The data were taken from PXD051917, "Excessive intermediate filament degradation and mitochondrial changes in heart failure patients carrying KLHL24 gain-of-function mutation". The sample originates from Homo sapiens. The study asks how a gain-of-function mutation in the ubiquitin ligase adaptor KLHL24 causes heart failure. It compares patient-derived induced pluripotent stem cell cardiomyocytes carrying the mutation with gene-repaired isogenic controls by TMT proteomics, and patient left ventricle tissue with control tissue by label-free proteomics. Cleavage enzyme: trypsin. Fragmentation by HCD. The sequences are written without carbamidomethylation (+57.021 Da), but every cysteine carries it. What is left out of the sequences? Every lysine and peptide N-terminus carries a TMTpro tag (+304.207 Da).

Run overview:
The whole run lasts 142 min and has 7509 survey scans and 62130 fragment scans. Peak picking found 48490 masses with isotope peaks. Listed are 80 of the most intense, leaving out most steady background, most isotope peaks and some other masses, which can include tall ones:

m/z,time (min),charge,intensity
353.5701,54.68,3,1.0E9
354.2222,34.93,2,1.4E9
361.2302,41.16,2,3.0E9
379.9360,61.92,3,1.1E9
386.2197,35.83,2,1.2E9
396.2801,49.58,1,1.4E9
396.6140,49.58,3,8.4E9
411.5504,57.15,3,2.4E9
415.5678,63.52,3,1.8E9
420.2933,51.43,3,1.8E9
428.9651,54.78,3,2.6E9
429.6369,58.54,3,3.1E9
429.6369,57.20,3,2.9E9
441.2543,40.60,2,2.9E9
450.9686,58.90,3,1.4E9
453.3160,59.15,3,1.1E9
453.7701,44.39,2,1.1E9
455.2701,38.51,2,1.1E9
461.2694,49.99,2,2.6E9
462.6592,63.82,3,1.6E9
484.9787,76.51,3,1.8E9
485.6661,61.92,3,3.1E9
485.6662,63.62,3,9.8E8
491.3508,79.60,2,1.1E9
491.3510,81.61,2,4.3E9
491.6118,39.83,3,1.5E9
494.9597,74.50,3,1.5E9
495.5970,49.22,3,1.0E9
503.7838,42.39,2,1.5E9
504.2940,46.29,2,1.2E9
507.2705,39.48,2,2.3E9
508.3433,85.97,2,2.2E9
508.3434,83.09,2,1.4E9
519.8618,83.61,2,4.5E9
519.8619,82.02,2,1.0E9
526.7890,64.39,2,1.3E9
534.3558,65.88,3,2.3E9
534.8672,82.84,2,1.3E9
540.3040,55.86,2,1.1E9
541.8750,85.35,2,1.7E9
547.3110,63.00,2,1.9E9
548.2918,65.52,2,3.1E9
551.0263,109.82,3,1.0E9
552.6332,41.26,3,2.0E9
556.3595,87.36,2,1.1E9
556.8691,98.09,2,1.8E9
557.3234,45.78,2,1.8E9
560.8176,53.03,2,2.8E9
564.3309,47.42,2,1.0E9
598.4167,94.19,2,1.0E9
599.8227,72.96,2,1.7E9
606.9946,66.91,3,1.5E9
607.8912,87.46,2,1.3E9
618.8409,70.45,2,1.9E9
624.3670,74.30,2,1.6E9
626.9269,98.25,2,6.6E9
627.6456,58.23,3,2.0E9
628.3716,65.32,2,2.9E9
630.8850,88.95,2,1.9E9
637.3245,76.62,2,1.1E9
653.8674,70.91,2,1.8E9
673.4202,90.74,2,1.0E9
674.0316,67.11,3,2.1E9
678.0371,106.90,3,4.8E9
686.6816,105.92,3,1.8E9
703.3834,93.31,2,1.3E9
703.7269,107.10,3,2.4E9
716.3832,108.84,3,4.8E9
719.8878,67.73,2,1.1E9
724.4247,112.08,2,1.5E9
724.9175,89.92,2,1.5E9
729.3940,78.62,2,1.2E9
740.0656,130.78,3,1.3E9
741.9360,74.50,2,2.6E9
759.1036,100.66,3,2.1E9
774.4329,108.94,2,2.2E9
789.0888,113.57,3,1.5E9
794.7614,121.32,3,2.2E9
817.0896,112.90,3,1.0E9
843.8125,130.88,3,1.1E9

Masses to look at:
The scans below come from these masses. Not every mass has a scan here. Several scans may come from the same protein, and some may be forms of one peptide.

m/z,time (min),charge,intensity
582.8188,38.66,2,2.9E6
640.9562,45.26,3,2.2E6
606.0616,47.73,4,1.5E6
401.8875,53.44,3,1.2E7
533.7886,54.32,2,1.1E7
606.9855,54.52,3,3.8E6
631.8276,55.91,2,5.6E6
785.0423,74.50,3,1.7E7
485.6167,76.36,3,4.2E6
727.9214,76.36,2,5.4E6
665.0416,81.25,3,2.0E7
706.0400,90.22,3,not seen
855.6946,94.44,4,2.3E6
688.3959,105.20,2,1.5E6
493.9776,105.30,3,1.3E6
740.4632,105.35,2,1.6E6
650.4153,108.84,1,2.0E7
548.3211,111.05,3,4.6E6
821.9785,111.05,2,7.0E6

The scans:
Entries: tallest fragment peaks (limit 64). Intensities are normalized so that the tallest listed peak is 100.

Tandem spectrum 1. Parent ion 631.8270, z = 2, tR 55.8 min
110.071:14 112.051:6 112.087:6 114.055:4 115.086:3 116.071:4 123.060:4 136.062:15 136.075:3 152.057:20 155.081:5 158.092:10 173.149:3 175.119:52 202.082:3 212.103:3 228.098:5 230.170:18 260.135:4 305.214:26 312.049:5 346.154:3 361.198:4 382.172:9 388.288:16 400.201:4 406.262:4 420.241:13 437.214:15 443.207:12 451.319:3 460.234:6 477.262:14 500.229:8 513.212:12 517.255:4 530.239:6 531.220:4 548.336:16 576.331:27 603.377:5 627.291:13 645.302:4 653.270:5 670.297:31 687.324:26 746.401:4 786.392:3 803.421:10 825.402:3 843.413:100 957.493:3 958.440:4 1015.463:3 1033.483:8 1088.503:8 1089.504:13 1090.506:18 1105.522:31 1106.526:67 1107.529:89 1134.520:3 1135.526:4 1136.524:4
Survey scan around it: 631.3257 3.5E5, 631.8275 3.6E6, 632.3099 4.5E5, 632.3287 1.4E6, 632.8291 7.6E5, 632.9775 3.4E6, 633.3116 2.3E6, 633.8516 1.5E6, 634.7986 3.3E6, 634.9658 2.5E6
Peak labels:
y1: 175.119
y4: 460.234
y5: 517.255
y7: 687.324
y8: 786.392
y9: 843.413
b1: 420.241
b2: 477.262
b3: 576.331
b5: 746.401
b6: 803.421
b8: 957.493
y1-NH3: 158.092
y3-NH3: 346.154
y4-NH3: 443.207
y5-NH3: 500.229
y7-NH3: 670.297
a3: 548.336
internal GP: 155.081
internal GGP: 212.103
internal P(ox)GG: 228.098
internal P(ox)GGPG: 382.172
internal P(ox)GGPGM: 513.212
imm. R-NH3: 112.087
whole tag: 305.214
Likeliest peptide: DGVP(ox)GGPGMR
Match confidence: likely

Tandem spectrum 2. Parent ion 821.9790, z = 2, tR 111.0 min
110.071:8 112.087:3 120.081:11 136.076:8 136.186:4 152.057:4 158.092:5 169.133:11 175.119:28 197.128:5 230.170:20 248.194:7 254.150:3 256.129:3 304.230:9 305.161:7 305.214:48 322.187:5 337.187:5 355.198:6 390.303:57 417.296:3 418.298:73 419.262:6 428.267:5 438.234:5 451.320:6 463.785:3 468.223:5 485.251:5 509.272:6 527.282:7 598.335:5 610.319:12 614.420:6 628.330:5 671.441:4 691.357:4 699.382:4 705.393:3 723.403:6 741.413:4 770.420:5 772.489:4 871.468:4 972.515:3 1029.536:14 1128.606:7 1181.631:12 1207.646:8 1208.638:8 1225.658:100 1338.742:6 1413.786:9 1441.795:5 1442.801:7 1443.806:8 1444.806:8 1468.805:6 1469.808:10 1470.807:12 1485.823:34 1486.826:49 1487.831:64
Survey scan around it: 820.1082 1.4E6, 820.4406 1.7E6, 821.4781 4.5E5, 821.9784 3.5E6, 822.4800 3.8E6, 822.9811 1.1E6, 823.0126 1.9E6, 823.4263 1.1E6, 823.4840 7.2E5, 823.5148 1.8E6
Peak labels:
y1: 175.119
y2: 322.187
y3: 485.251
y4: 598.335
y5: 699.382
y6: 770.420
y7: 871.468
y8: 972.515
y9: 1029.536
y10: 1128.606
y11: 1225.658
b1: 418.298
b3: 614.420
b4: 671.441
b5: 772.489
y1-NH3: 158.092
y2-NH3: 305.161
y3-NH3: 468.223
y11-H2O: 1207.646
y11-NH3: 1208.638
a1: 390.303
internal PV-CO: 169.133
internal PV: 197.128
internal PVG: 254.150
internal PVGT: 355.198
internal PVGTTA: 527.282
imm. R-NH3: 112.087
imm. F: 120.081
imm. Y: 136.076
whole tag: 305.214
Likeliest peptide: LPVGTTATLYFR
Match confidence: confident

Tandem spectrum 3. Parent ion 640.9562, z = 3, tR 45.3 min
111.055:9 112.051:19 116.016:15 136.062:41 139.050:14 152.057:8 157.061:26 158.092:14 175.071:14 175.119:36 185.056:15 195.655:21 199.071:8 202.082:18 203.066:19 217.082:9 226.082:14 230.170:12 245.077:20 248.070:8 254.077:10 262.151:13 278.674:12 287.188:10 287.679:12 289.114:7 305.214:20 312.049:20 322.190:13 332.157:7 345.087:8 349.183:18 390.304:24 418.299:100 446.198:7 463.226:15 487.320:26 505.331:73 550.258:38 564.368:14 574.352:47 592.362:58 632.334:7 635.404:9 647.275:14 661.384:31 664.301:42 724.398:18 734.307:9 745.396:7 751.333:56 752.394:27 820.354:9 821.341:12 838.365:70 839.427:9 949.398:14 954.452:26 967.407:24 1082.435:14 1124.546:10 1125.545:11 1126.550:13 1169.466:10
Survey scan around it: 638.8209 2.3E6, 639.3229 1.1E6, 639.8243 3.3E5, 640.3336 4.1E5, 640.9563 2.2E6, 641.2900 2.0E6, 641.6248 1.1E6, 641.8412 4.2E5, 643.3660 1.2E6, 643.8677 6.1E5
Peak labels:
y1: 175.119
y2: 262.151
y3: 349.183
y4: 463.226
y5: 550.258
y6: 664.301
y7: 751.333
y8: 838.365
y9: 967.407
y10: 1082.435
y11: 1169.466
b1: 418.299
b2: 505.331
b3: 592.362
b4: 752.394
b5: 839.427
b6: 954.452
y1-NH3: 158.092
y3-NH3: 332.157
y4-NH3: 446.198
y6-NH3: 647.275
y7-NH3: 734.307
y8-H2O: 820.354
y8-NH3: 821.341
y9-H2O: 949.398
b2-H2O: 487.320
b3-H2O: 574.352
a1: 390.304
a3: 564.368
a4: 724.398
internal SS-H2O: 157.061
internal SS: 175.071
internal SD-H2O: 185.056
internal ES-H2O: 199.071
internal SN: 202.082
internal SD: 203.066
internal ES: 217.082
internal DE: 245.077
internal SC: 248.070
internal SSN: 289.114
whole tag: 305.214
Likeliest peptide: ISSCSDESSNSNSSR
Match confidence: confident

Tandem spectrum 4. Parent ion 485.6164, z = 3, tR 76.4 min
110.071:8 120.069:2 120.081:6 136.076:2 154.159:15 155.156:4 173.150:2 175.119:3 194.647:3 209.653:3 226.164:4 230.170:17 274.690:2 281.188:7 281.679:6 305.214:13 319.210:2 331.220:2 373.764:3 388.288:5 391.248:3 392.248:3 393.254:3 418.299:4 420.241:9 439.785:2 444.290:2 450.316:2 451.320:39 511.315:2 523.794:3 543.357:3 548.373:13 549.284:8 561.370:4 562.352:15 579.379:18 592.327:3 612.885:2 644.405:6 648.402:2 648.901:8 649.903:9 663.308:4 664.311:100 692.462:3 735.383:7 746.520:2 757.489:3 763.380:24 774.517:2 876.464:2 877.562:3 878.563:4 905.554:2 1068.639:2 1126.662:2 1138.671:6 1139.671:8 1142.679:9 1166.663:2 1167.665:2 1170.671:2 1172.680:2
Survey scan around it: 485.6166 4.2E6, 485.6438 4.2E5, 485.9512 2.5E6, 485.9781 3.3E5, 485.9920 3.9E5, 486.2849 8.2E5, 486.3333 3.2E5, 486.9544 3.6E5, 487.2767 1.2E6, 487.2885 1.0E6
Peak labels:
y1: 451.320
y1^2: 226.164
y2: 579.379
y3: 692.462
b1: 420.241
b2: 549.284
b3: 664.311
b4: 763.380
b5: 876.464
y2-H2O: 561.370
y2-NH3: 562.352
y2-NH3^2: 281.679
a1: 392.248
a4: 735.383
whole tag: 305.214
Likeliest peptide: DEDVLQK
Match confidence: confident

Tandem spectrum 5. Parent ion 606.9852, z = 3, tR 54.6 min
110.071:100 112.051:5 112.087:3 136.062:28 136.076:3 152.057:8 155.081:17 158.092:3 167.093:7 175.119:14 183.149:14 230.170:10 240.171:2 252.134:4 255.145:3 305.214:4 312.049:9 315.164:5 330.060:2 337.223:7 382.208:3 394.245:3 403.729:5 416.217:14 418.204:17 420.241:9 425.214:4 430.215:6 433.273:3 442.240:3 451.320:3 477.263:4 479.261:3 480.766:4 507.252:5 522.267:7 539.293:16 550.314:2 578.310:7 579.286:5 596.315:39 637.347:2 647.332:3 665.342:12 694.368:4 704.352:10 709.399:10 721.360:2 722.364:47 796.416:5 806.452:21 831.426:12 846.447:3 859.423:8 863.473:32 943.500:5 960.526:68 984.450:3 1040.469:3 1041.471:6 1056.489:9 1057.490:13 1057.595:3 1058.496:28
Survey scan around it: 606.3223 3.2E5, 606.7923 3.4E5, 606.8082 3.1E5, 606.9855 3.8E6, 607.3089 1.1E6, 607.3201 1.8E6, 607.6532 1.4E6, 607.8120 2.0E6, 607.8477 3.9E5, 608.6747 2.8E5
Peak labels:
y1: 175.119
y4: 442.240
y5: 539.293
y6: 596.315
y7: 709.399
y8: 806.452
y8^2: 403.729
y9: 863.473
y10: 960.526
y10^2: 480.766
b1: 420.241
b2: 477.263
b3: 578.310
b4: 665.342
b5: 722.364
b6: 859.423
b6^2: 430.215
b8^2: 507.252
y1-NH3: 158.092
y2-NH3: 255.145
y4-NH3: 425.214
y5-NH3: 522.267
y6-NH3: 579.286
y9-NH3: 846.447
y10-NH3: 943.500
b4-H2O: 647.332
b5-H2O: 704.352
a3: 550.314
a4: 637.347
a5: 694.368
a6: 831.426
internal PG: 155.081
internal PGP: 252.134
imm. H: 110.071
imm. R-NH3: 112.087
whole tag: 305.214
Likeliest peptide: DGTSGHPGPIGPP(ox)GPR
Match confidence: likely

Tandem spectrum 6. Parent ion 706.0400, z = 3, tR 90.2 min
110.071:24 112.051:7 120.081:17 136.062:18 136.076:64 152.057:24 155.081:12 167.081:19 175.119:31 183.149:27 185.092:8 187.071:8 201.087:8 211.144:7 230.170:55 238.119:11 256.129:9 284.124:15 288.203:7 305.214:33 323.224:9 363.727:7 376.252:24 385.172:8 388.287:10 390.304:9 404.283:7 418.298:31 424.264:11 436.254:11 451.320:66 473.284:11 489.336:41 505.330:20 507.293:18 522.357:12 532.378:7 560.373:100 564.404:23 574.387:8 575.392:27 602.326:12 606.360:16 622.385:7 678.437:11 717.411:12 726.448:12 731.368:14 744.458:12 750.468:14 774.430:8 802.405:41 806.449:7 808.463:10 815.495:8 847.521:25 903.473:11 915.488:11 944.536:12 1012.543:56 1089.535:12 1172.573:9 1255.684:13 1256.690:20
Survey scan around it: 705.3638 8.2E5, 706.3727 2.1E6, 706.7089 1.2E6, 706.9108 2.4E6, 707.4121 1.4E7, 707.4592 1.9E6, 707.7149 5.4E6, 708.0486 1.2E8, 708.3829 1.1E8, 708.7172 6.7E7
Peak labels:
y1: 175.119
y4: 473.284
y5: 602.326
y6: 731.368
y7: 802.405
y8: 915.488
y9: 1012.543
y10: 1172.573
b1: 376.252
b2: 489.336
b3: 560.373
b5: 744.458
b6: 815.495
b7: 944.536
b5-H2O: 726.448
a3: 532.378
internal APS-H2O: 238.119
internal APS: 256.129
internal PSAE: 385.172
whole tag: 305.214
Likeliest peptide: ALAPSAECPIAEENLAR
Match confidence: confident

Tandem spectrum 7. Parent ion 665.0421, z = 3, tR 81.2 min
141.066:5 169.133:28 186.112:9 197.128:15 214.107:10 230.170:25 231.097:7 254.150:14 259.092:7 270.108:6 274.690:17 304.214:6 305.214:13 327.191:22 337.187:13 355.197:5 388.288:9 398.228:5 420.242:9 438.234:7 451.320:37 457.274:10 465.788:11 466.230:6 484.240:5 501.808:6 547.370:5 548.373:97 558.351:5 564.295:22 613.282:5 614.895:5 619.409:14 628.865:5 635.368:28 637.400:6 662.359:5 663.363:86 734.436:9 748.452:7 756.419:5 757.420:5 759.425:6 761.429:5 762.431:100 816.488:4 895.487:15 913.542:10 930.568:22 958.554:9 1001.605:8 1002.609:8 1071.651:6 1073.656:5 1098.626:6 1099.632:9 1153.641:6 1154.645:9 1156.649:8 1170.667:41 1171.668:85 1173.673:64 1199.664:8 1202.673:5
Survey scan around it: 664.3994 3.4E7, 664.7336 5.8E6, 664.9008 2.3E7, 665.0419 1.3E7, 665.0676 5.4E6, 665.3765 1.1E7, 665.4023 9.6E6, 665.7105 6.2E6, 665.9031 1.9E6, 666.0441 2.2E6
Peak labels:
y1: 451.320
y2: 548.373
y2^2: 274.690
y3: 619.409
y4: 748.452
b1: 420.242
b3: 564.295
b4: 663.363
b5: 762.431
b7: 958.554
a4: 635.368
a5: 734.436
internal PVG: 254.150
internal PVGT: 355.197
internal PVGTE: 484.240
internal PVGTEE: 613.282
whole tag: 305.214
Likeliest peptide: DSGVVPVGTEEAPK
Match confidence: confident

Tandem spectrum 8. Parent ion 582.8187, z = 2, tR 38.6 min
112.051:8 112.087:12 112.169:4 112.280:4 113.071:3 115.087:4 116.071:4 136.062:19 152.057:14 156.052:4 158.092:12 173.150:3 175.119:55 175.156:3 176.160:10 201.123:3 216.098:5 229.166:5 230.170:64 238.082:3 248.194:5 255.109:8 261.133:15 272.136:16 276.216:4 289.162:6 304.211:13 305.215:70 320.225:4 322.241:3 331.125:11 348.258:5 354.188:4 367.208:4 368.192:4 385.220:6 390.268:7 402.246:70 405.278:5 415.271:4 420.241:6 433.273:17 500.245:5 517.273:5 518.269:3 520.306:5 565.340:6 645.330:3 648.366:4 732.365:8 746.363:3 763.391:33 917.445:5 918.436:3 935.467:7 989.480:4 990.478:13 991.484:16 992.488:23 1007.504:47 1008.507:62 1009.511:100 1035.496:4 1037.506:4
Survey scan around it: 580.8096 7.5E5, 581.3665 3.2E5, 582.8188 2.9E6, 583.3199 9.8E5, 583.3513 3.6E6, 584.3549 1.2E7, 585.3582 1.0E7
Peak labels:
y1: 175.119
y2: 289.162
y3: 402.246
y4: 517.273
y5: 645.330
y6: 732.365
b1: 433.273
b2: 520.306
b3: 648.366
b4: 763.391
y1-NH3: 158.092
y2-NH3: 272.136
y3-NH3: 385.220
y4-NH3: 500.245
b4-NH3: 746.363
a1: 405.278
internal SQD: 331.125
imm. R-NH3: 112.087
whole tag: 305.215
Likeliest peptide: QSQDLNR
Match confidence: confident

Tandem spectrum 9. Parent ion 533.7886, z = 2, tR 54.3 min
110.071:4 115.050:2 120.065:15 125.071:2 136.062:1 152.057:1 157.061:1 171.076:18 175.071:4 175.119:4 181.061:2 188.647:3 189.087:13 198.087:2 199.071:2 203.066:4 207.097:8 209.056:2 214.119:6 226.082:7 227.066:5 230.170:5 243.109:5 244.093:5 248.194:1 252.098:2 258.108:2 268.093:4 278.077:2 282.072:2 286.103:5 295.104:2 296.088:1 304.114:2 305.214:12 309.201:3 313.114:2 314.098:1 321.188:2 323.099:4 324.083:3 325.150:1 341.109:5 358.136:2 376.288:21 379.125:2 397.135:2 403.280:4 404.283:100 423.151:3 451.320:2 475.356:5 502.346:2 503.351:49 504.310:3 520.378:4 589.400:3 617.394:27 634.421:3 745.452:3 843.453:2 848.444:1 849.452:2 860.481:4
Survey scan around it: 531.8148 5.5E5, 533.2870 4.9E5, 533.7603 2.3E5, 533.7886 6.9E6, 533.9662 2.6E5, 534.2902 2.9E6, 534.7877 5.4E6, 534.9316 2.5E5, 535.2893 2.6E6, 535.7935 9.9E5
Peak labels:
y1: 120.065
y2: 207.097
b1: 404.283
b2: 503.351
b3: 617.394
b4: 745.452
b5: 860.481
y2-H2O: 189.087
y3-H2O: 304.114
b5-NH3: 843.453
a1: 376.288
a2: 475.356
a3: 589.400
internal DS-CO: 175.071
internal DS: 203.066
internal VN: 214.119
internal NQ: 243.109
internal QD: 244.093
internal NQD: 358.136
whole tag: 305.214
Likeliest peptide: VVNQDST
Match confidence: probable

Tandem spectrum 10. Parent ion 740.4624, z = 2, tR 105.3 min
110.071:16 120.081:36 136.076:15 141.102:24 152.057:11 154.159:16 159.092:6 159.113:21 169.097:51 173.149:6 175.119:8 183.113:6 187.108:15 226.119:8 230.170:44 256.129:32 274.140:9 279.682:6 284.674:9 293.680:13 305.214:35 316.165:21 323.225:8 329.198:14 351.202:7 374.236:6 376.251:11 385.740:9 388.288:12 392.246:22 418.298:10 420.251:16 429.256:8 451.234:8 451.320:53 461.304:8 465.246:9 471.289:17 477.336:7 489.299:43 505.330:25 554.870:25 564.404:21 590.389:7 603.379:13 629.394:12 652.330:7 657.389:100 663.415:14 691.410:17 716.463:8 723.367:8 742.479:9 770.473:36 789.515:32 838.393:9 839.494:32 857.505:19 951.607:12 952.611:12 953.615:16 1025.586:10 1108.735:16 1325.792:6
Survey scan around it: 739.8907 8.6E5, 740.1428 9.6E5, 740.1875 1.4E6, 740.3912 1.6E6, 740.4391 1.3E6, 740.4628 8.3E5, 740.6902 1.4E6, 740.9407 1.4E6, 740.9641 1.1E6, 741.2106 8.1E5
Peak labels:
y1: 451.320
y2: 564.404
y5: 789.515
b2: 505.330
b3: 691.410
a2: 477.336
a3: 663.415
imm. W: 159.092
whole tag: 305.214
Likeliest peptide: VTWAPGLK
Match confidence: probable

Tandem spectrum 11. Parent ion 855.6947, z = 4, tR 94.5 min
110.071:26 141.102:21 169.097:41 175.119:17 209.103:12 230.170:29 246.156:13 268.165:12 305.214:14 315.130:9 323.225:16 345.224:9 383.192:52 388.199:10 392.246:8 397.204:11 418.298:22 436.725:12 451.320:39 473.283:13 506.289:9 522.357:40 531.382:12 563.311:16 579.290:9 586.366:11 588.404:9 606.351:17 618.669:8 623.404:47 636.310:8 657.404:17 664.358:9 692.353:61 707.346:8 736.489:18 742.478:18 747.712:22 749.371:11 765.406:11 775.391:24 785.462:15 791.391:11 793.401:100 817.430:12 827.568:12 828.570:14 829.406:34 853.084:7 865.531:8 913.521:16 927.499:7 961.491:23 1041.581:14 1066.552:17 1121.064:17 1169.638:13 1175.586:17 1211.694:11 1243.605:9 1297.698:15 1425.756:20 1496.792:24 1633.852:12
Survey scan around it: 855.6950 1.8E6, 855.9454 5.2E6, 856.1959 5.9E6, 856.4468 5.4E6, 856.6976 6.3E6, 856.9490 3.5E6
Peak labels:
y1: 175.119
y2: 246.156
y3: 345.224
y4: 473.283
y5: 586.366
y6: 657.404
y7: 785.462
y8: 913.521
y9: 1041.581
y10: 1169.638
y11: 1297.698
y12: 1425.756
y13: 1496.792
y14: 1633.852
y14^2: 817.430
y20^2: 1066.552
b1: 392.246
b2: 506.289
b3: 563.311
b4: 692.353
b5: 793.401
b7: 961.491
b9: 1175.586
b5-H2O: 775.391
a4: 664.358
a5: 765.406
internal PA-CO: 141.102
internal PA: 169.097
internal AH: 209.103
internal PAV: 268.165
internal GAAD: 315.130
internal PAVD: 383.192
imm. H: 110.071
whole tag: 305.214
Likeliest peptide: SNGETPAVDIGAADLAHAQQQQQQALQVAR
Match confidence: confident

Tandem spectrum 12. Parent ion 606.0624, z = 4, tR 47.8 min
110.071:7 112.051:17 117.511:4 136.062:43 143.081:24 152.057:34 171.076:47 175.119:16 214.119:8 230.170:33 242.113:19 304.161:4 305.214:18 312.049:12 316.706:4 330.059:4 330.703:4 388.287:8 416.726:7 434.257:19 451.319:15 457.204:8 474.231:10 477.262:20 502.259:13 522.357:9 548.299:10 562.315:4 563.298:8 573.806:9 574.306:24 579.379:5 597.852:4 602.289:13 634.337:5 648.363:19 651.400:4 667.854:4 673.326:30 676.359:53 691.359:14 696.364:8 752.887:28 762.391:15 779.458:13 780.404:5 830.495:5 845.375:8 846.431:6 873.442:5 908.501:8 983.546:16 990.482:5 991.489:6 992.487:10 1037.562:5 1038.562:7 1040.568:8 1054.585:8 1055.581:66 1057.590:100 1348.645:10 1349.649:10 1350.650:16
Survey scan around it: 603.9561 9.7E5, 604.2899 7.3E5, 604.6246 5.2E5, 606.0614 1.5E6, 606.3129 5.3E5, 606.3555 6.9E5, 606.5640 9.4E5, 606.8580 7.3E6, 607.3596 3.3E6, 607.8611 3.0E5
Peak labels:
y1: 175.119
y2: 304.161
y4: 474.231
y6: 602.289
y7: 673.326
y9: 845.375
y11^2: 667.854
y12^2: 696.364
y13^2: 752.887
y13^3: 502.259
y16^2: 873.442
b2: 477.262
b3: 548.299
b5: 676.359
b7: 846.431
y4-NH3: 457.204
a5: 648.363
internal GAP(ox): 242.113
whole tag: 305.214
Likeliest peptide: GDAGAP(ox)GAP(ox)GGKGDAGAP(ox)GER
Match confidence: likely

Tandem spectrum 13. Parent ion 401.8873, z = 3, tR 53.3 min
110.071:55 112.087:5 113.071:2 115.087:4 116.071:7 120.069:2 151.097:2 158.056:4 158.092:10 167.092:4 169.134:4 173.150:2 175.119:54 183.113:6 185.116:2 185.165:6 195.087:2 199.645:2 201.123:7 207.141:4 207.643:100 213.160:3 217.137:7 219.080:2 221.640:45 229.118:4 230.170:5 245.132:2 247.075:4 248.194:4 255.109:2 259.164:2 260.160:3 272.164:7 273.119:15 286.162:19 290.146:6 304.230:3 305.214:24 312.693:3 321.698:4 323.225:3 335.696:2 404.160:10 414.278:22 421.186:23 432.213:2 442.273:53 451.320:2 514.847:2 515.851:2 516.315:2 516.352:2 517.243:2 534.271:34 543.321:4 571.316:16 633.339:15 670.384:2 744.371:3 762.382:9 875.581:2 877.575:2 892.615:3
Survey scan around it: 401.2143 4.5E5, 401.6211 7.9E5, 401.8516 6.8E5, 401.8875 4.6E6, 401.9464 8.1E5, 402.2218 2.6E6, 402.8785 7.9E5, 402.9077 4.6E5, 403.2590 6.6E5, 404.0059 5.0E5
Peak labels:
y1: 175.119
y2: 290.146
y3: 421.186
y4: 534.271
y5: 633.339
y6: 762.382
b1: 442.273
b1^2: 221.640
b2: 571.316
b2^2: 286.162
b3: 670.384
b3^2: 335.696
y1-NH3: 158.092
y2-NH3: 273.119
y3-NH3: 404.160
y4-NH3: 517.243
y6-H2O: 744.371
a1: 414.278
a2: 543.321
internal VI-CO: 185.165
internal EV-CO: 201.123
internal VI: 213.160
internal IM-CO: 217.137
internal MD-CO: 219.080
internal EV: 229.118
internal IM: 245.132
internal MD: 247.075
imm. H: 110.071
imm. R-NH3: 112.087
whole tag: 305.214
Likeliest peptide: HEVIMDR
Match confidence: confident

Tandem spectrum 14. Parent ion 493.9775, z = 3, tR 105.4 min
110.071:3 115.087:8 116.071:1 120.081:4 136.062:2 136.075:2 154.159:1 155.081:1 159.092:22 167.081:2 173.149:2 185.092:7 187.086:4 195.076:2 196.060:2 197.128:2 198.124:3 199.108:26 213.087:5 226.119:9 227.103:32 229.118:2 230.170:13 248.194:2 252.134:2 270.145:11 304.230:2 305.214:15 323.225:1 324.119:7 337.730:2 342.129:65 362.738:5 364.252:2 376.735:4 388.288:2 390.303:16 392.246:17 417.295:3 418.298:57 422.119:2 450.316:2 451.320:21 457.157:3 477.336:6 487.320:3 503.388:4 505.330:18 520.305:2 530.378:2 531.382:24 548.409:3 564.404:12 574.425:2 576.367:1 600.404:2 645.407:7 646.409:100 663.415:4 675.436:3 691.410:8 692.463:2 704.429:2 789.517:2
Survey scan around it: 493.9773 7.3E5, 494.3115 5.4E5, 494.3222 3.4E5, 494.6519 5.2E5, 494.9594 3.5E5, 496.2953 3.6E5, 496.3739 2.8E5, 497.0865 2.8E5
The same neutral mass as scan 10, at another charge and at about the same time. Recurring here: scan 10's b2, b3, y1, y2 and y5.
Peak labels:
y1: 451.320
y2: 564.404
y5: 789.517
b2: 505.330
b3: 691.410
b2-H2O: 487.320
a2: 477.336
a3: 663.415
imm. W: 159.092
whole tag: 305.214
Likeliest peptide: VTWAPGLK
Match confidence: probable

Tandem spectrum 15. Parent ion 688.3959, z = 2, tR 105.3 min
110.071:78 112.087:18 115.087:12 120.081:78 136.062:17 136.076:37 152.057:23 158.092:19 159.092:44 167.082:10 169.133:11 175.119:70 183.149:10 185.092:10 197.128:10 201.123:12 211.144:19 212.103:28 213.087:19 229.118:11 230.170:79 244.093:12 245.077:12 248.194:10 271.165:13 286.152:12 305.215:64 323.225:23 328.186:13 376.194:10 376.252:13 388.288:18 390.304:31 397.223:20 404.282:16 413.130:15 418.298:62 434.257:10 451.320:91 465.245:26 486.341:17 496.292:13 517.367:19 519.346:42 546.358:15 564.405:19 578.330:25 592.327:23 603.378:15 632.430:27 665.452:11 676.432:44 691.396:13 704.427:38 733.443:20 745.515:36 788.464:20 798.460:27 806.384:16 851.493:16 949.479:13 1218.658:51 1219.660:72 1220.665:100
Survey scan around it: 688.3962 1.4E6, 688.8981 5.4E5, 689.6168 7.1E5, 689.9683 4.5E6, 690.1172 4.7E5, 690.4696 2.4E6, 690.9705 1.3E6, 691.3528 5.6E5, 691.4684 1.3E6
Peak labels:
y1: 175.119
y7: 798.460
b1: 465.245
b2: 578.330
b4: 788.464
y1-NH3: 158.092
y3-NH3: 286.152
imm. R-NH3: 112.087
imm. W: 159.092
whole tag: 305.215
Likeliest peptide: CIPLWVGAR
Match confidence: probable

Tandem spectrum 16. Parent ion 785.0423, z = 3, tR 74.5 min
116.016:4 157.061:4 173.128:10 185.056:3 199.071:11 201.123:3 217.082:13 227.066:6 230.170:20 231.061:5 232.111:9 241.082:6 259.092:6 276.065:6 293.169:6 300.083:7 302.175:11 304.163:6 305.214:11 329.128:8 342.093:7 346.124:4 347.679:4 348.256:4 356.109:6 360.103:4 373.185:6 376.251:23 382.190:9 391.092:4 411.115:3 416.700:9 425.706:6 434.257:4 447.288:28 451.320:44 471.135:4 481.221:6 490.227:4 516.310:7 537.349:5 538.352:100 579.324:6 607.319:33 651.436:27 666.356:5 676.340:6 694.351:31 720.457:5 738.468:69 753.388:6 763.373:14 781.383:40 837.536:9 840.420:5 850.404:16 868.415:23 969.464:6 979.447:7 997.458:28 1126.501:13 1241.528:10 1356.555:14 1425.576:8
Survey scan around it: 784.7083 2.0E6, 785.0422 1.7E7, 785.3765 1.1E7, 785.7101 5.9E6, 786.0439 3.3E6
Peak labels:
y1: 451.320
y2: 538.352
y3: 651.436
y4: 738.468
y5: 837.536
b1: 376.251
b2: 447.288
b3: 607.319
b4: 694.351
b5: 781.383
b6: 868.415
b7: 997.458
b8: 1126.501
b9: 1241.528
b10: 1356.555
y4-H2O: 720.457
b4-H2O: 676.340
b5-H2O: 763.373
b6-H2O: 850.404
b7-H2O: 979.447
a1: 348.256
a3: 579.324
a4: 666.356
a5: 753.388
a6: 840.420
a7: 969.464
internal SL-CO: 173.128
internal SE-H2O: 199.071
internal SL: 201.123
internal SE: 217.082
internal DD: 231.061
internal EE-H2O: 241.082
internal EE: 259.092
internal DC: 276.065
internal EDD-H2O: 342.093
internal SEE: 346.124
internal EDD: 360.103
internal DDC: 391.092
whole tag: 305.214
Likeliest peptide: AACSSSEEDDCVSLSK
Match confidence: confident

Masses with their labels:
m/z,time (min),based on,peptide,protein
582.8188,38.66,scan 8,QSQDLNR,MTFR1L
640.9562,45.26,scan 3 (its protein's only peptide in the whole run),ISSCSDESSNSNSSR,ANKRD17 (rests on one peptide)
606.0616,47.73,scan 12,GDAGAP(ox)GAP(ox)GGKGDAGAP(ox)GER (uncertain),"COL3A1, if the peptide is right"
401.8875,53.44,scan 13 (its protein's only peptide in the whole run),HEVIMDR,TRIM63 (rests on one peptide)
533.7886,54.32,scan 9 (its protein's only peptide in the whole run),VVNQDST,FGF12 (rests on one peptide)
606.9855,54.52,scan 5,DGTSGHPGPIGPP(ox)GPR (uncertain),"COL3A1, if the peptide is right"
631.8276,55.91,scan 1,DGVP(ox)GGPGMR (uncertain),"COL3A1, if the peptide is right"
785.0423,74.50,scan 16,AACSSSEEDDCVSLSK,MTFR1L
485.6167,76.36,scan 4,DEDVLQK,TECR
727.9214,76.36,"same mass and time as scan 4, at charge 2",DEDVLQK,TECR
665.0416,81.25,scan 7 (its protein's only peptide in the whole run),DSGVVPVGTEEAPK,TMEM126B (rests on one peptide)
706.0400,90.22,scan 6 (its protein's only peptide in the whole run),ALAPSAECPIAEENLAR,MCM3AP (rests on one peptide)
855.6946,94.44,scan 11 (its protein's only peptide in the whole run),SNGETPAVDIGAADLAHAQQQQQQALQVAR,FOXP1 (rests on one peptide)
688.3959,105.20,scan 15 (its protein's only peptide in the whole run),CIPLWVGAR,TMEM147 (rests on one peptide)
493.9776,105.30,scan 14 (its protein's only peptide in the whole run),VTWAPGLK,WDR73 (rests on one peptide)
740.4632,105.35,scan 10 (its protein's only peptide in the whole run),VTWAPGLK,WDR73 (rests on one peptide)
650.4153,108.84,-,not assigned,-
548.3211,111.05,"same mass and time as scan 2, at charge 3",LPVGTTATLYFR,TECR
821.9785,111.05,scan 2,LPVGTTATLYFR,TECR

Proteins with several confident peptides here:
- Scans 2 and 4: 2 peptides of Very-long-chain enoyl-CoA reductase (TECR, Q9NZ01). These scans cover residues 61-79 of its 308 residues.
- Scans 8 and 16: 2 peptides of Mitochondrial fission regulator 1-like (MTFR1L, Q9H019). These scans cover residues 220-235 and 254-260 of its 292 residues.